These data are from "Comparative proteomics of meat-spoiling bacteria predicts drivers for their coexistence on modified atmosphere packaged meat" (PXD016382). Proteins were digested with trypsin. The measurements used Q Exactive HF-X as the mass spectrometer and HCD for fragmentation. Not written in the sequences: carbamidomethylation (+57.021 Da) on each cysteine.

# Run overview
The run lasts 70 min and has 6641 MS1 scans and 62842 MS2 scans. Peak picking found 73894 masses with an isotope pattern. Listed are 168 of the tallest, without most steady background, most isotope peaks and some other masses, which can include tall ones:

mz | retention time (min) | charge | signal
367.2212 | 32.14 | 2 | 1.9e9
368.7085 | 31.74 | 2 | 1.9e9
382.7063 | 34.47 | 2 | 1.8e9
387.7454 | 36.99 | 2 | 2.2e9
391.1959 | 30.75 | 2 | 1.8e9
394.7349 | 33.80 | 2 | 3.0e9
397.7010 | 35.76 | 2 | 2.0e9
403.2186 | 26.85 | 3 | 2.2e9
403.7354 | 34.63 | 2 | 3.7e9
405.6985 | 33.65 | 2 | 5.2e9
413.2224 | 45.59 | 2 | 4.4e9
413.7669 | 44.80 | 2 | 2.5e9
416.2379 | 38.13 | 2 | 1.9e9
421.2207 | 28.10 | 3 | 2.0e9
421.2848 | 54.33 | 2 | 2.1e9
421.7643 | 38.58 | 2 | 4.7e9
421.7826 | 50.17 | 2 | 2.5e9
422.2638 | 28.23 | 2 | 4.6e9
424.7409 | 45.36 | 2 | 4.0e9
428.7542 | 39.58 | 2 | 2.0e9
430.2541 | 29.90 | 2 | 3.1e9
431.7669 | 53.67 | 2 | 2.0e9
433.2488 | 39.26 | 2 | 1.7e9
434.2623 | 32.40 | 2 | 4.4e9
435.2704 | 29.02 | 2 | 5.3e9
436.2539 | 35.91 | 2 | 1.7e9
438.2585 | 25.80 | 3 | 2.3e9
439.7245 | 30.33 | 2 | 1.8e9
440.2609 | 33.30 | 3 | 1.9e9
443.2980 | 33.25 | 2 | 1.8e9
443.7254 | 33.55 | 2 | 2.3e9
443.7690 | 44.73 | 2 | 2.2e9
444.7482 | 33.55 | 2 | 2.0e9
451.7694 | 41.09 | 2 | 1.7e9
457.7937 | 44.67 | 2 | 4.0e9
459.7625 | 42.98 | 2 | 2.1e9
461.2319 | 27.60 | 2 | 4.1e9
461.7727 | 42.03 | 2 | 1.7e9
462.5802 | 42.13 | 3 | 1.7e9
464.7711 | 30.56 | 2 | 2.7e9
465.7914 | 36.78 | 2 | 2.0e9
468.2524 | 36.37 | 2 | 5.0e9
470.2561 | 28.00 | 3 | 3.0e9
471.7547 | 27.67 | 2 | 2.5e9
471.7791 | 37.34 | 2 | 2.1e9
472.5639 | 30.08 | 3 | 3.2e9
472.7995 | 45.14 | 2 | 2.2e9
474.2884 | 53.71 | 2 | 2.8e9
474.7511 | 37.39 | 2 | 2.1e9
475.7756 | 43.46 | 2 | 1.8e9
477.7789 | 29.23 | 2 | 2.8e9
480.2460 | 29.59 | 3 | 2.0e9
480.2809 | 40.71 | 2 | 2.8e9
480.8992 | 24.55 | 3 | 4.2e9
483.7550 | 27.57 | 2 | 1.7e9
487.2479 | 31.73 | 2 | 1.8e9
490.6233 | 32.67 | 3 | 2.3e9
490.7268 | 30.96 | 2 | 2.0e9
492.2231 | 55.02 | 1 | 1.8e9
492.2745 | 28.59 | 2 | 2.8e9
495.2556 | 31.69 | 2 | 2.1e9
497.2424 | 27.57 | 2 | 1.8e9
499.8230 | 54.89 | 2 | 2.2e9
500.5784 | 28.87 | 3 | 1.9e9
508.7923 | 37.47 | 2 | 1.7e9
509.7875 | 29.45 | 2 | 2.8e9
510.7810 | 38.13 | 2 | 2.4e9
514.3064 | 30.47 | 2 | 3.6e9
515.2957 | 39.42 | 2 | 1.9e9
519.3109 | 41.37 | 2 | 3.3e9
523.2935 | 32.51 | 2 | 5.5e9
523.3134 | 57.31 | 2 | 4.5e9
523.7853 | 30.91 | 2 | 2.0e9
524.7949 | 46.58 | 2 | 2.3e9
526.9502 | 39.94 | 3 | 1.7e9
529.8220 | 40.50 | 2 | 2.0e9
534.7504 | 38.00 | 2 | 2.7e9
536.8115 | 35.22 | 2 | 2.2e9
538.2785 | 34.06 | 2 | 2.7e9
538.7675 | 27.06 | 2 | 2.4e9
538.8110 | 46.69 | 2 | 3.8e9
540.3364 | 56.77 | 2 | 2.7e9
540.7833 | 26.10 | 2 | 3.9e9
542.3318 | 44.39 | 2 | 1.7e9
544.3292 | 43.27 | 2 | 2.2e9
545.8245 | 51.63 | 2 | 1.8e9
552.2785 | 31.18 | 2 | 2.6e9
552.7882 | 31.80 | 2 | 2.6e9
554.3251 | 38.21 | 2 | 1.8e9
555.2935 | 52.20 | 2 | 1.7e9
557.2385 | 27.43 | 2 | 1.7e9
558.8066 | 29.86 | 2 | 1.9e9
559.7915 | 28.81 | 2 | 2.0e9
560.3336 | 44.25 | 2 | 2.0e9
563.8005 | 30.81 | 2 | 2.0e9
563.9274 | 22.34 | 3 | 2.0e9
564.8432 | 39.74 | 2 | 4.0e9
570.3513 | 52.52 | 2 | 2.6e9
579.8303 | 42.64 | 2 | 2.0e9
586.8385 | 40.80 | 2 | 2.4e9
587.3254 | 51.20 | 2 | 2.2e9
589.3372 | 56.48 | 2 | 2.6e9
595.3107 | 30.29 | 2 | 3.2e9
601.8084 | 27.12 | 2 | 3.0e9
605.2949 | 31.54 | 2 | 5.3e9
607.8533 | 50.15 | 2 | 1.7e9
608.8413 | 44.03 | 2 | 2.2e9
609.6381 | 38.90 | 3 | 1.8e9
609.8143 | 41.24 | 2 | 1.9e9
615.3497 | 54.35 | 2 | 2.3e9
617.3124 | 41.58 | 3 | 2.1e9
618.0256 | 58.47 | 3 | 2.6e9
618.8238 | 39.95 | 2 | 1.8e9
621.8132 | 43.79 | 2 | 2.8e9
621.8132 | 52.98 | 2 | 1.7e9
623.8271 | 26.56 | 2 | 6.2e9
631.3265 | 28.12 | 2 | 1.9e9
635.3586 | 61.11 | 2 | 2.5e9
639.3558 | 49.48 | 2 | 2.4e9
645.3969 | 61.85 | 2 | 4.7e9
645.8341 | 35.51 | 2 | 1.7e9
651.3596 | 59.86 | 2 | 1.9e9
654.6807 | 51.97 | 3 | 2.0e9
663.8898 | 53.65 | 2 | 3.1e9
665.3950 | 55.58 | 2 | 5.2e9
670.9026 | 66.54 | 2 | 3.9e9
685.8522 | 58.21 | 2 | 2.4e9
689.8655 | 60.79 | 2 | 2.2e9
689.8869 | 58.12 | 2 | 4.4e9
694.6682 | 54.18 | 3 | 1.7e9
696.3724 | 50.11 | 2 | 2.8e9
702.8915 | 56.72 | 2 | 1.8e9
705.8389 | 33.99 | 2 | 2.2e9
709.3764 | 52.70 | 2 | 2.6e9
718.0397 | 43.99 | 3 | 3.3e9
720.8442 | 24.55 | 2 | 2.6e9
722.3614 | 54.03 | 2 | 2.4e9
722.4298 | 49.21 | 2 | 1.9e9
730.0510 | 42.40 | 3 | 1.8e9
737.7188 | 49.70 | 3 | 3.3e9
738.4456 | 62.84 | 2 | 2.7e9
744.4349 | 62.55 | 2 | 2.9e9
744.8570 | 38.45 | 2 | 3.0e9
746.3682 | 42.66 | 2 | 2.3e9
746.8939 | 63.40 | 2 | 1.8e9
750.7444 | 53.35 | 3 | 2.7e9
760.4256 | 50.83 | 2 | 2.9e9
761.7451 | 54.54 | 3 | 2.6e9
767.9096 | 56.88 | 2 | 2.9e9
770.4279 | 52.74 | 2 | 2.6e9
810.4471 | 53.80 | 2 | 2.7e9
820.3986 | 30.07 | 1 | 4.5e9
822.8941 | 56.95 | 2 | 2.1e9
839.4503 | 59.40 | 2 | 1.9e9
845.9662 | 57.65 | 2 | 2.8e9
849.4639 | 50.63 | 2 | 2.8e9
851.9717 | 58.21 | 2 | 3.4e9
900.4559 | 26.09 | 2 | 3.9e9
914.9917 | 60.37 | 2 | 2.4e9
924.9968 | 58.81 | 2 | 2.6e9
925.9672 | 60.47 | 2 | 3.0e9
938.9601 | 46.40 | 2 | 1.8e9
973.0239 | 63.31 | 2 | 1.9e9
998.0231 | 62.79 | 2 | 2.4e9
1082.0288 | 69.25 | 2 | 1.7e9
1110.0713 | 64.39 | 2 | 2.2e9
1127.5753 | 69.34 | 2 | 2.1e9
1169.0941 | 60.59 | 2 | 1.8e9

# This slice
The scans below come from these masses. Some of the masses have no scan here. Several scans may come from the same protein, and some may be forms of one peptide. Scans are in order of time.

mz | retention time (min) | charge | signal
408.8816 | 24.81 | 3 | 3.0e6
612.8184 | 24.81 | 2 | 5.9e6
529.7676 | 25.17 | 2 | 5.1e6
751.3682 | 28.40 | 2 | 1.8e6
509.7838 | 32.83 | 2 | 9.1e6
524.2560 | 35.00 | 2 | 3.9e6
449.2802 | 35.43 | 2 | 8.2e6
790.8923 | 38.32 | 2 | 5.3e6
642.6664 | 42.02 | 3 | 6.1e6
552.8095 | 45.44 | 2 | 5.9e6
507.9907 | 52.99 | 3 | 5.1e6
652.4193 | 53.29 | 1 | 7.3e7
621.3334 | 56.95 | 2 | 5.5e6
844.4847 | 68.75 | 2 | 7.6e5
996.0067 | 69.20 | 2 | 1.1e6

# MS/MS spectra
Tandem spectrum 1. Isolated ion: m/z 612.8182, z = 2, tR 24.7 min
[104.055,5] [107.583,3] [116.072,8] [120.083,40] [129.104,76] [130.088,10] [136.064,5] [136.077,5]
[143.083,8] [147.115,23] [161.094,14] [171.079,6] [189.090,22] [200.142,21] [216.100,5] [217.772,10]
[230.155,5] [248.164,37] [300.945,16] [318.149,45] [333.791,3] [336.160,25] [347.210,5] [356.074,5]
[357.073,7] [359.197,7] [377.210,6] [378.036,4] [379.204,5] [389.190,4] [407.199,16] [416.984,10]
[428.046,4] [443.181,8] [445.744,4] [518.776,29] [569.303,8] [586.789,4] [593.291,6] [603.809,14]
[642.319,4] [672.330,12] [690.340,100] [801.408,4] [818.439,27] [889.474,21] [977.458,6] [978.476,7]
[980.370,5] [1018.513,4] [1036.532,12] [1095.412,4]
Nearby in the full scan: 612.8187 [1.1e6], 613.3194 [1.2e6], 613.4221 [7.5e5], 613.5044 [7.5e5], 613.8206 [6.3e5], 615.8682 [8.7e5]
First choice: STFAKPSEETK
Reliability: 0.99
Interpreted peaks: y1 at 147.115; y2 at 248.164; y3 at 377.210; y5 at 593.291; y6 at 690.340; y7 at 818.439; y8 at 889.474; y9++ at 518.776; y10++ at 569.303; b2 at 189.090; b3 at 336.160; b4 at 407.199; y1-H2O at 129.104; y1-NH3 at 130.088; y2-H2O at 230.155; y3-H2O at 359.197; y6-H2O at 672.330; y7-NH3 at 801.408; b2-H2O at 171.079; b3-H2O at 318.149; b4-H2O at 389.190; a2 at 161.094; a4 at 379.204; parent-H2O++ at 603.809; AK internal at 200.142; FAK internal at 347.210; PSEE internal at 443.181; imm F at 120.083

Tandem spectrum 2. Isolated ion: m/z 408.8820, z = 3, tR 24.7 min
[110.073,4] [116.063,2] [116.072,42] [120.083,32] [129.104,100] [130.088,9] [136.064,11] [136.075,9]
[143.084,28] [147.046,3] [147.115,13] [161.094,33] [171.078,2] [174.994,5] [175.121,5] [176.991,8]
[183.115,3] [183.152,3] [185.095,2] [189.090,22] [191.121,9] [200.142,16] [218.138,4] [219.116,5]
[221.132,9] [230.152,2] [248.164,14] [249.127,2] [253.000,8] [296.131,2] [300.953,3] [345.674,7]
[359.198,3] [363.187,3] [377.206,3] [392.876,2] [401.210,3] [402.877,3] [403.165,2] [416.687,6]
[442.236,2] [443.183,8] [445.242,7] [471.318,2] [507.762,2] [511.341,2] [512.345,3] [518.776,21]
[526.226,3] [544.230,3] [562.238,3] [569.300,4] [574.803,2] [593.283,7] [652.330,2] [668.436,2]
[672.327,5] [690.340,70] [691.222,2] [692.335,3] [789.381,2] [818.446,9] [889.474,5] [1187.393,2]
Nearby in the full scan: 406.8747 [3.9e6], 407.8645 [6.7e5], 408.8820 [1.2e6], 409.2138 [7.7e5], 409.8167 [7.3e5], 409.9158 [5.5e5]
The same neutral mass as scan 1, in a different charge state and at about the same time. Recurring here: that scan's y1, y2, y3, y5, y6, y8, y9++ and y10++.
First choice: STFAKPSEETK
Reliability: 0.99
Interpreted peaks: y1 at 147.115; y2 at 248.164; y3 at 377.206; y5 at 593.283; y6 at 690.340; y6++ at 345.674; y8 at 889.474; y8++ at 445.242; y9++ at 518.776; y10++ at 569.300; b2 at 189.090; y1-H2O at 129.104; y1-NH3 at 130.088; y2-H2O at 230.152; y2-NH3++ at 116.072; y3-H2O at 359.198; y6-H2O at 672.327; y7-NH3++ at 401.210; b2-H2O at 171.078; a2 at 161.094; parent-H2O+++ at 402.877; PS internal at 185.095; FA-CO internal at 191.121; AK internal at 200.142; FA internal at 219.116; TF-CO internal at 221.132; TF internal at 249.127; KPSE internal at 442.236; PSEE internal at 443.183; PSEET internal at 544.230; imm F at 120.083

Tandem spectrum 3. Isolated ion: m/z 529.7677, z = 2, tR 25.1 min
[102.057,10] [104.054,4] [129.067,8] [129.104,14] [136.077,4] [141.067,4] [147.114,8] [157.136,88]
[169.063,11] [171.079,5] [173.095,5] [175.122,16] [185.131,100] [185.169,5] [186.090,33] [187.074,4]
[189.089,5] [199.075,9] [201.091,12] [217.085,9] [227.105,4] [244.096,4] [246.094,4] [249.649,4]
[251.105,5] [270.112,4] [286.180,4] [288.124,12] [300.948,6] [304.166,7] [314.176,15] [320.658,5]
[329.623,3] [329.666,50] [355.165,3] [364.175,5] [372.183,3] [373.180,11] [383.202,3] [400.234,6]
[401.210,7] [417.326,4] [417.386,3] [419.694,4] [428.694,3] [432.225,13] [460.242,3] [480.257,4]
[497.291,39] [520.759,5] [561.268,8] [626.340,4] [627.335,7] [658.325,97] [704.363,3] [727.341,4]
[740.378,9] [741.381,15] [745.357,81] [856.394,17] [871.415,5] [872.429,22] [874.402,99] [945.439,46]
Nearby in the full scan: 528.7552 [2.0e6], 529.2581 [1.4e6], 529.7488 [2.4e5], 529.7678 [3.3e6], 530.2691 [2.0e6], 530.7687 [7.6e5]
First choice: LAESPEQER
Reliability: 0.99
Interpreted peaks: y1 at 175.122; y2 at 304.166; y3 at 432.225; y4 at 561.268; y5 at 658.325; y5++ at 329.666; y6 at 745.357; y6++ at 373.180; y7 at 874.402; y8 at 945.439; b2 at 185.131; b3 at 314.176; b4 at 401.210; y5-H2O++ at 320.658; y6-H2O at 727.341; y6-H2O++ at 364.175; y7-H2O at 856.394; b4-H2O at 383.202; a2 at 157.136; a3 at 286.180; parent-H2O++ at 520.759; AE-CO internal at 173.095; ES-CO internal at 189.089; ES-H2O internal at 199.075; AE internal at 201.091; ES internal at 217.085; PE internal at 227.105; AES-H2O internal at 270.112; AES internal at 288.124; PEQ internal at 355.165; imm E at 102.057

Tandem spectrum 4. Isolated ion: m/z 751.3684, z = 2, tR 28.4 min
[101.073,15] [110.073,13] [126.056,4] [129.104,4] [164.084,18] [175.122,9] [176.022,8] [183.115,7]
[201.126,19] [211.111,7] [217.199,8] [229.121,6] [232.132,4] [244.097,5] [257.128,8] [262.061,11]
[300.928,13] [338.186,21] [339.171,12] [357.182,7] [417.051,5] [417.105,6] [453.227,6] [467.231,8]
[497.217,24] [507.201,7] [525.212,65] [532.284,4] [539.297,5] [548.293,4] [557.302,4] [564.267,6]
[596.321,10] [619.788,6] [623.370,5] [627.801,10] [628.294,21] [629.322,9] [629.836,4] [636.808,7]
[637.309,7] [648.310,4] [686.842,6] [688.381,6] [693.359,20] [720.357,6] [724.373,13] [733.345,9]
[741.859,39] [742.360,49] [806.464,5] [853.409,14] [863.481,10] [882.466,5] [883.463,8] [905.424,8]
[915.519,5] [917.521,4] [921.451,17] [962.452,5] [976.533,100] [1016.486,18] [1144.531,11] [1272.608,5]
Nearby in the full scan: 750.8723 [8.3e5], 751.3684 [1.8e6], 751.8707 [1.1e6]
First choice: EVQQYEKEEYR at M+1
Reliability: 0.99
Interpreted peaks: y1 at 175.122; y2 at 338.186; y3 at 467.231; y5 at 724.373; y6 at 853.409; y7 at 1016.486; y8 at 1144.531; y9 at 1272.608; y9++ at 636.808; b2 at 229.121; b3 at 357.182; b5 at 648.310; b7++ at 453.227; y8-NH3++ at 564.267; y9-H2O++ at 627.801; y9-NH3++ at 628.294; b2-H2O at 211.111; b3-H2O at 339.171; a2 at 201.126; parent-H2O++ at 741.859; parent-NH3++ at 742.360; imm Q at 101.073; y9++ isotope at 637.309

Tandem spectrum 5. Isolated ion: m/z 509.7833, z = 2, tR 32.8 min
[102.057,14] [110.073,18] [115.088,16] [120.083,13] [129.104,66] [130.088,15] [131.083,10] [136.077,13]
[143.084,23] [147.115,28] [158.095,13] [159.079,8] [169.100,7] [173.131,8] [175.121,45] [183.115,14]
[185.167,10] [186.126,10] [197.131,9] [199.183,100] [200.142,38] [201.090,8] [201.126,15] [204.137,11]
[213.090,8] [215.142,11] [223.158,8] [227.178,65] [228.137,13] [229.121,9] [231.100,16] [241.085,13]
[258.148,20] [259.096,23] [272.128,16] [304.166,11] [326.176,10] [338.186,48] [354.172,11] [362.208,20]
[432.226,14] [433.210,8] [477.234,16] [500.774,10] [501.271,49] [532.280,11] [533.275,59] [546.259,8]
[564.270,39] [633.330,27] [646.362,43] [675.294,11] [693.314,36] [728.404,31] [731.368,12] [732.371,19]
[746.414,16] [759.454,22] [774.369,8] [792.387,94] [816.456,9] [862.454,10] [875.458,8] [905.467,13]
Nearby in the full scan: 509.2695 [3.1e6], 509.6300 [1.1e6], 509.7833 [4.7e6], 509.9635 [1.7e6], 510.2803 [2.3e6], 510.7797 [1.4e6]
First choice: LLVESN(+0.98)GTGK
Reliability: 0.99
Interpreted peaks: y1 at 147.115; y2 at 204.137; y4 at 362.208; y5 at 477.234; y6 at 564.270; y7 at 693.314; y8 at 792.387; y9 at 905.467; b2 at 227.178; y1-H2O at 129.104; y1-NH3 at 130.088; y2-H2O at 186.126; y6-H2O at 546.259; y8-H2O at 774.369; a2 at 199.183; parent-H2O++ at 500.774; parent-NH3++ at 501.271; imm E at 102.057

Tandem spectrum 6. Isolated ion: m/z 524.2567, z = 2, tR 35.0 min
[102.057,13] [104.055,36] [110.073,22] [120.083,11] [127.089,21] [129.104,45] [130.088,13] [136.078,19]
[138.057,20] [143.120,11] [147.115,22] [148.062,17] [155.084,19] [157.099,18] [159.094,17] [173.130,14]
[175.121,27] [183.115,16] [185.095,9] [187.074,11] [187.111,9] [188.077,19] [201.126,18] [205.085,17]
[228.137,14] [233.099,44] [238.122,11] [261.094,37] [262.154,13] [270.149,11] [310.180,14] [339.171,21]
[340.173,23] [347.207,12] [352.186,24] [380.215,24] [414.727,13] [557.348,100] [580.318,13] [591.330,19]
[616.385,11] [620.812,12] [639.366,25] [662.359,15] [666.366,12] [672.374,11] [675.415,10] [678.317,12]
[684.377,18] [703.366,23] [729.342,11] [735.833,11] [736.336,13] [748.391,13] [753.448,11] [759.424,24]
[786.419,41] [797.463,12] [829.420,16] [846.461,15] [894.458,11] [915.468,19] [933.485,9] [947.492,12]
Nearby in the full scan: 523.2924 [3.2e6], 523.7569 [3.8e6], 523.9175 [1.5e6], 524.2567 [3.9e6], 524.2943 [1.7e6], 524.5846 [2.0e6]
First choice: MENDPLATR at M+1
Reliability: 0.99
Interpreted peaks: y1 at 175.121; y3 at 347.207; y5 at 557.348; y6 at 672.374; y7 at 786.419; y8 at 915.468; b2 at 261.094; a2 at 233.099; imm E at 102.057; imm M at 104.055

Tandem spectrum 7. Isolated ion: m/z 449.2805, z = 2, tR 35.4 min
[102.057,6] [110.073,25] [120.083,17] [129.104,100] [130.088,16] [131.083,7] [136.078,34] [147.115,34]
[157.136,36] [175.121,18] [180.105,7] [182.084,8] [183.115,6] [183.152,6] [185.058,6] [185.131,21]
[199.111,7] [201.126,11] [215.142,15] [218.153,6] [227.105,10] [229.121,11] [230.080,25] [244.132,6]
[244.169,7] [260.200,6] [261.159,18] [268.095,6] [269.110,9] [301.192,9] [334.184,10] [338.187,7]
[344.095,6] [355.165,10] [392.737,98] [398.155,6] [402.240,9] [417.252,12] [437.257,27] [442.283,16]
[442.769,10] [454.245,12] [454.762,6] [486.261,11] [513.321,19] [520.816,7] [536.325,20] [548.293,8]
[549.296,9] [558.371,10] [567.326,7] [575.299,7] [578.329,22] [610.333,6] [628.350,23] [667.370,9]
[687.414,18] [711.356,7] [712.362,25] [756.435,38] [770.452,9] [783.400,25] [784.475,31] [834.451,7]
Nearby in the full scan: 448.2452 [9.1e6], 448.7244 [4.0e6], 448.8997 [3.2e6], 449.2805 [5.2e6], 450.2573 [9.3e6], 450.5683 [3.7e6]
First choice: IPEQVLAK
Reliability: 0.98
Interpreted peaks: y1 at 147.115; y2 at 218.153; y5 at 558.371; y6 at 687.414; y7 at 784.475; y7++ at 392.737; b5 at 567.326; y1-H2O at 129.104; y1-NH3 at 130.088; y2-NH3 at 201.126; a2 at 183.152; PEQ internal at 355.165; imm E at 102.057

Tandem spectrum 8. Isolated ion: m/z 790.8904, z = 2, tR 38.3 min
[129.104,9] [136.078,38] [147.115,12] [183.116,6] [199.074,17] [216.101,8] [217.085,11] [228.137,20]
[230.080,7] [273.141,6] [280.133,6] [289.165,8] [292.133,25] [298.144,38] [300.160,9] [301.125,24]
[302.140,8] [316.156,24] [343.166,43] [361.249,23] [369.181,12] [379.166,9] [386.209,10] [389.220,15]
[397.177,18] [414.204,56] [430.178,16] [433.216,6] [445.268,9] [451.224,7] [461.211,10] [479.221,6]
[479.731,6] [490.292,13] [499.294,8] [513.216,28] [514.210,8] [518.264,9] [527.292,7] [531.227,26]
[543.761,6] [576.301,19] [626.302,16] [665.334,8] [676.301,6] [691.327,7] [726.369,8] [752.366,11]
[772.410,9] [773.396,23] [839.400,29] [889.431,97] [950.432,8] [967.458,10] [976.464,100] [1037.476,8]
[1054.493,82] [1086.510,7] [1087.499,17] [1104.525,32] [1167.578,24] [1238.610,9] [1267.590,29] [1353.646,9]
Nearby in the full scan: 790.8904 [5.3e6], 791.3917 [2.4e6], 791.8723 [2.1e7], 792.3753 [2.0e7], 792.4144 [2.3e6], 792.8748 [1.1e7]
First choice: LNDAISQSSFENQK
Reliability: 0.99
Interpreted peaks: y1 at 147.115; y3 at 389.220; y4 at 518.264; y5 at 665.334; y6 at 752.366; y7 at 839.400; y8 at 967.458; y9 at 1054.493; y10 at 1167.578; y11 at 1238.610; y12 at 1353.646; b2 at 228.137; b3 at 343.166; b4 at 414.204; b5 at 527.292; y1-H2O at 129.104; y8-NH3 at 950.432; y9-NH3 at 1037.476; b4-NH3 at 397.177; a4 at 386.209; a5 at 499.294; DAI internal at 300.160
Further peaks fit a co-eluting peptide: ESVYQSPTDMGVNR, charge 2, m/z 791.87; its peaks: b2 at 217.085; y2 at 289.165; b3 at 316.156; b4 at 479.221; y5 at 576.301; y6 at 691.327; y8 at 889.431; y9 at 976.464; y10 at 1104.525; y11 at 1267.590

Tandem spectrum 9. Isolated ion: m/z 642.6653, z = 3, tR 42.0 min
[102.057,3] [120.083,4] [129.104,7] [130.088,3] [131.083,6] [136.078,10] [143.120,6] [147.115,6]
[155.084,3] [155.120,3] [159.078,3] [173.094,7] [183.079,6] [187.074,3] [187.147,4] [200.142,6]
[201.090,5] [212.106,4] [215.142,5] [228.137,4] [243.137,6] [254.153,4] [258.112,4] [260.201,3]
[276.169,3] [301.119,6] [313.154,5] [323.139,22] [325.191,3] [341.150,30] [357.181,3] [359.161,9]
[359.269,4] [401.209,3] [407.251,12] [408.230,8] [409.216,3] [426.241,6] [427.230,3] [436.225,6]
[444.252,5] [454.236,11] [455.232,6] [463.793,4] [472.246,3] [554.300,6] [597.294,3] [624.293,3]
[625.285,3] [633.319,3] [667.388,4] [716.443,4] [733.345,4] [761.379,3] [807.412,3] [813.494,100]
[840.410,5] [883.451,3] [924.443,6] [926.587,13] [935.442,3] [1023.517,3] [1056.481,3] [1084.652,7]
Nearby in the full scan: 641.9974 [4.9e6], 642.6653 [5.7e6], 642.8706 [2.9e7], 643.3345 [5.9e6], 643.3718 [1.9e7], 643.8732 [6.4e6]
First choice: IEGLHEQLADSESQLEK
Reliability: 0.65
Interpreted peaks: y1 at 147.115; y8 at 935.442; b2 at 243.137; b7 at 807.412; b11++ at 597.294; y1-H2O at 129.104; y1-NH3 at 130.088; a2 at 215.142; imm E at 102.057

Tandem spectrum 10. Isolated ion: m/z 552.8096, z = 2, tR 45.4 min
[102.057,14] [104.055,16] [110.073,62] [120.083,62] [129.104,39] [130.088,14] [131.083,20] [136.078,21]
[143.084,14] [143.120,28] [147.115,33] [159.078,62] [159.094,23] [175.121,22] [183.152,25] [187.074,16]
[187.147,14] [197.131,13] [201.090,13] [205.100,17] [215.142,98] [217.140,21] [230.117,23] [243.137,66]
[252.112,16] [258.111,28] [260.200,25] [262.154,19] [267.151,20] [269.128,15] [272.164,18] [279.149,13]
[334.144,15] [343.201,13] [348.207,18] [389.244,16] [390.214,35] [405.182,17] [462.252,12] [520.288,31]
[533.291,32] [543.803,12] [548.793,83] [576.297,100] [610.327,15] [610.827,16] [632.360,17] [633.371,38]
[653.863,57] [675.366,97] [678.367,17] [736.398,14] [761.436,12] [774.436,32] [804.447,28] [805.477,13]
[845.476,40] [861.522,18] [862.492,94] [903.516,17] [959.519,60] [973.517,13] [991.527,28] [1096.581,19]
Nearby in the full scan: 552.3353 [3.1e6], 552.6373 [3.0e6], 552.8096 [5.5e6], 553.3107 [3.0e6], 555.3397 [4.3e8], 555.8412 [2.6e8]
First choice: LETQIMELK
Reliability: 0.99
Interpreted peaks: y1 at 147.115; y2 at 260.200; y3 at 389.244; y4 at 520.288; y5 at 633.371; y6 at 761.436; y8 at 991.527; b2 at 243.137; y1-H2O at 129.104; y1-NH3 at 130.088; y8-H2O at 973.517; a2 at 215.142; parent-H2O++ at 543.803; TQI internal at 343.201; imm E at 102.057; imm M at 104.055

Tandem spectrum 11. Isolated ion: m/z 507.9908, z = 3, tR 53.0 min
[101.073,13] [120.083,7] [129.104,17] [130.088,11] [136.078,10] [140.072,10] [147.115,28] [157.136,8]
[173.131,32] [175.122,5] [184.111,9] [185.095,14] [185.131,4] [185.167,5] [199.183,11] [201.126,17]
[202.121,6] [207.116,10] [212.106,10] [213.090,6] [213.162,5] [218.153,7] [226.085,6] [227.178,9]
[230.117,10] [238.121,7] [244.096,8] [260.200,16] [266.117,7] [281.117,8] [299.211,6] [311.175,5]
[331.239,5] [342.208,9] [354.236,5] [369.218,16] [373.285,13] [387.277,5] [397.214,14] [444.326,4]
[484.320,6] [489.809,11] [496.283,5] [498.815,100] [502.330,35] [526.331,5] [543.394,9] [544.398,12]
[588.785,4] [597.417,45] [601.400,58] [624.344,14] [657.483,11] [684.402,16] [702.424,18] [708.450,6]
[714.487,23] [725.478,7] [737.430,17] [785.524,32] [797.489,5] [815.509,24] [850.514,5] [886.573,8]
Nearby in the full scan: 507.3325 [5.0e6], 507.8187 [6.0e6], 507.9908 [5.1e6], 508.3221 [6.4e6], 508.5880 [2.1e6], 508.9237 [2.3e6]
First choice: LKEAELIQPLLVR
Reliability: 0.90
Interpreted peaks: y1 at 175.122; y3 at 387.277; y5 at 597.417; y5++ at 299.211; y6 at 725.478; b6 at 684.402; b7 at 797.489; y6-NH3 at 708.450; imm Q at 101.073
Further peaks fit a co-eluting peptide: QTALVELLK, charge 2, m/z 507.82; its peaks: y1 at 147.115; b2 at 230.117; y2 at 260.200; y3 at 373.285; y4 at 502.330; y5 at 601.400; y6 at 714.487; y7 at 785.524; y8 at 886.573

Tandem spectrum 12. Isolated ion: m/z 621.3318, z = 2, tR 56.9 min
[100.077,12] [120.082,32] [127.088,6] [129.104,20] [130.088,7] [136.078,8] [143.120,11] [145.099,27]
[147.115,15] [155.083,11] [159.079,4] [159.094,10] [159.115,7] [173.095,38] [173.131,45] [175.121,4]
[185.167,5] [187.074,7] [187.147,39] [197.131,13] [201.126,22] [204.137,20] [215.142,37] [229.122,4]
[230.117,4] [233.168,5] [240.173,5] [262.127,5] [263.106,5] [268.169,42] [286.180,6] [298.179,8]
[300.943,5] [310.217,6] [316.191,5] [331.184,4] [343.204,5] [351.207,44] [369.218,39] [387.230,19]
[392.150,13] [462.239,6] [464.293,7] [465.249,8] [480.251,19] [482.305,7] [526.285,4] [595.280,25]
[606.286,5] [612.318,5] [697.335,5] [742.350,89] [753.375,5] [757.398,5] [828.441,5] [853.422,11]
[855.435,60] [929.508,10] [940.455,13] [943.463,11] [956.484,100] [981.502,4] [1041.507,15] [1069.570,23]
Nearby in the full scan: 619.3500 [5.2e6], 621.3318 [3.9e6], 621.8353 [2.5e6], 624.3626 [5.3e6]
First choice: ATITIFDEFGK
Reliability: 0.99
Interpreted peaks: y1 at 147.115; y2 at 204.137; y3 at 351.207; y4 at 480.251; y5 at 595.280; y6 at 742.350; y7 at 855.435; y8 at 956.484; y9 at 1069.570; b2 at 173.095; b3 at 286.180; b4 at 387.230; y1-H2O at 129.104; y1-NH3 at 130.088; y4-H2O at 462.239; y9-H2O++ at 526.285; b2-H2O at 155.083; b3-H2O at 268.169; b4-H2O at 369.218; b5-H2O at 482.305; a2 at 145.099; TI-CO internal at 187.147; TI-H2O internal at 197.131; TI internal at 215.142; FD internal at 263.106; TIT-H2O internal at 298.179; TIT internal at 316.191; FDE internal at 392.150; imm F at 120.082

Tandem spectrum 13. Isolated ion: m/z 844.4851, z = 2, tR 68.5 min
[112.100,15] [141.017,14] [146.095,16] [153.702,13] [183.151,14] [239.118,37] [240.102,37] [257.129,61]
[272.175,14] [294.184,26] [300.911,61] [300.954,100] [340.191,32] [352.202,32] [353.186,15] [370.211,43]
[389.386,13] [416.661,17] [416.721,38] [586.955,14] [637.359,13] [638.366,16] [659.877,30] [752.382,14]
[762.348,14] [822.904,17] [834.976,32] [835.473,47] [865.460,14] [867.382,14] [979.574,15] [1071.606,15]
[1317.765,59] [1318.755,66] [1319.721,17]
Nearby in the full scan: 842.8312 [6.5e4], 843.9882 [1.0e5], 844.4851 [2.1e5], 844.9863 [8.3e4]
First choice: QQLPLELLDETIFK at M+1
Reliability: 0.90
Interpreted peaks: y2 at 294.184; y5 at 637.359; y6 at 752.382; y7 at 865.460; b2 at 257.129; b3 at 370.211; b2-H2O at 239.118; b2-NH3 at 240.102; b3-H2O at 352.202; b3-NH3 at 353.186; parent-H2O++ at 834.976; parent-NH3++ at 835.473; PLE internal at 340.191; y5 isotope at 638.366

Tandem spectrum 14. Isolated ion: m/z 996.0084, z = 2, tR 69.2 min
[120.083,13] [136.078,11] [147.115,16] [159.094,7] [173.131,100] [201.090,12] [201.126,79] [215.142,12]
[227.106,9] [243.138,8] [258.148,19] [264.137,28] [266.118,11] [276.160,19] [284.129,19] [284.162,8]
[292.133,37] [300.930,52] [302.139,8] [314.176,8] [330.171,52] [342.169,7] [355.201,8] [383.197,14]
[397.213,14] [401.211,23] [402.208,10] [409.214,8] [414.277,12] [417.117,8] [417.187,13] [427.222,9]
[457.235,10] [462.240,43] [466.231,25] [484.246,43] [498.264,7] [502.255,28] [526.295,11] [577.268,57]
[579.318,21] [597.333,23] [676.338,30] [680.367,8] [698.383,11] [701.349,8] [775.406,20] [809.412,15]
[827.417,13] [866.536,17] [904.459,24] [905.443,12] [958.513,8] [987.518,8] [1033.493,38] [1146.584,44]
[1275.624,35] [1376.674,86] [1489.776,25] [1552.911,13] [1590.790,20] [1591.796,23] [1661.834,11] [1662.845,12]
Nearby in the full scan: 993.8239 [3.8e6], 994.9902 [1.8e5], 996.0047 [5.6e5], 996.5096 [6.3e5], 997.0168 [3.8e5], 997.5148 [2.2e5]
First choice: SIEATLTELEEVVDWEK
Reliability: 0.99
Interpreted peaks: y1 at 147.115; y2 at 276.160; y3 at 462.240; y4 at 577.268; y5 at 676.338; y6 at 775.406; y7 at 904.459; y8 at 1033.493; y9 at 1146.584; y10 at 1275.624; y11 at 1376.674; y12 at 1489.776; y13 at 1590.790; y14 at 1661.834; b2 at 201.126; b3 at 330.171; b4 at 401.211; b5 at 502.255; b9 at 958.513; y2-H2O at 258.148; b4-H2O at 383.197; b5-H2O at 484.246; b6-H2O at 597.333; b7-H2O at 698.383; b8-H2O at 827.417; a2 at 173.131; EA internal at 201.090; TL internal at 215.142; IE internal at 243.138; EAT-H2O internal at 284.129; EAT internal at 302.139; IEA internal at 314.176; EEVV internal at 457.235; imm W at 159.094; y13 isotope at 1591.796; y14 isotope at 1662.845

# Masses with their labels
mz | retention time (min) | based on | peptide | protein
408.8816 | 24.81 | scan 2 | STFAKPSEETK | Nuclease SbcCD subunit C (A0AAW9JS82)
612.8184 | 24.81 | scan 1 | STFAKPSEETK | Nuclease SbcCD subunit C (A0AAW9JS82)
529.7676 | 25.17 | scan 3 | LAESPEQER | Nuclease SbcCD subunit C (A0AAW9JS82)
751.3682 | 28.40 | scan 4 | EVQQYEKEEYR at M+1 | Nuclease SbcCD subunit C (A0AAW9JS82)
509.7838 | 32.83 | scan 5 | LLVESN(+0.98)GTGK | Nuclease SbcCD subunit C (A0AAW9JS82)
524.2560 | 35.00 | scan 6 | MENDPLATR at M+1 | Nuclease SbcCD subunit C (A0AAW9JS82)
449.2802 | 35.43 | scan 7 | IPEQVLAK | Nuclease SbcCD subunit C (A0AAW9JS82)
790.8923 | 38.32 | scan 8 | LNDAISQSSFENQK | Nuclease SbcCD subunit C (A0AAW9JS82)
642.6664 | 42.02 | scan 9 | IEGLHEQLADSESQLEK (uncertain) | Nuclease SbcCD subunit C (A0AAW9JS82), if the peptide is right
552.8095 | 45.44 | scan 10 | LETQIMELK | Nuclease SbcCD subunit C (A0AAW9JS82)
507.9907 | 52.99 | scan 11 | LKEAELIQPLLVR | Nuclease SbcCD subunit C (A0AAW9JS82)
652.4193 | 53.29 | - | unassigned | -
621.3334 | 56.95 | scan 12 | ATITIFDEFGK | Nuclease SbcCD subunit C (A0AAW9JS82)
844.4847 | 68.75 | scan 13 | QQLPLELLDETIFK at M+1 | Nuclease SbcCD subunit C (A0AAW9JS82)
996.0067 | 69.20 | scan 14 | SIEATLTELEEVVDWEK | Nuclease SbcCD subunit C (A0AAW9JS82)

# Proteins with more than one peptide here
- Scans 1, 2, 3, 4, 5, 6, 7, 8, 10, 11, 12, 13 and 14: 12 peptides of Nuclease SbcCD subunit C (RAK27_05725, A0AAW9JS82). These scans cover residues 67-77, 94-101, 114-124, 313-325, 365-373, 593-601, 621-629, 682-695, 754-795 and 1031-1040 of its 1048 residues. Scan 9 may belong here too.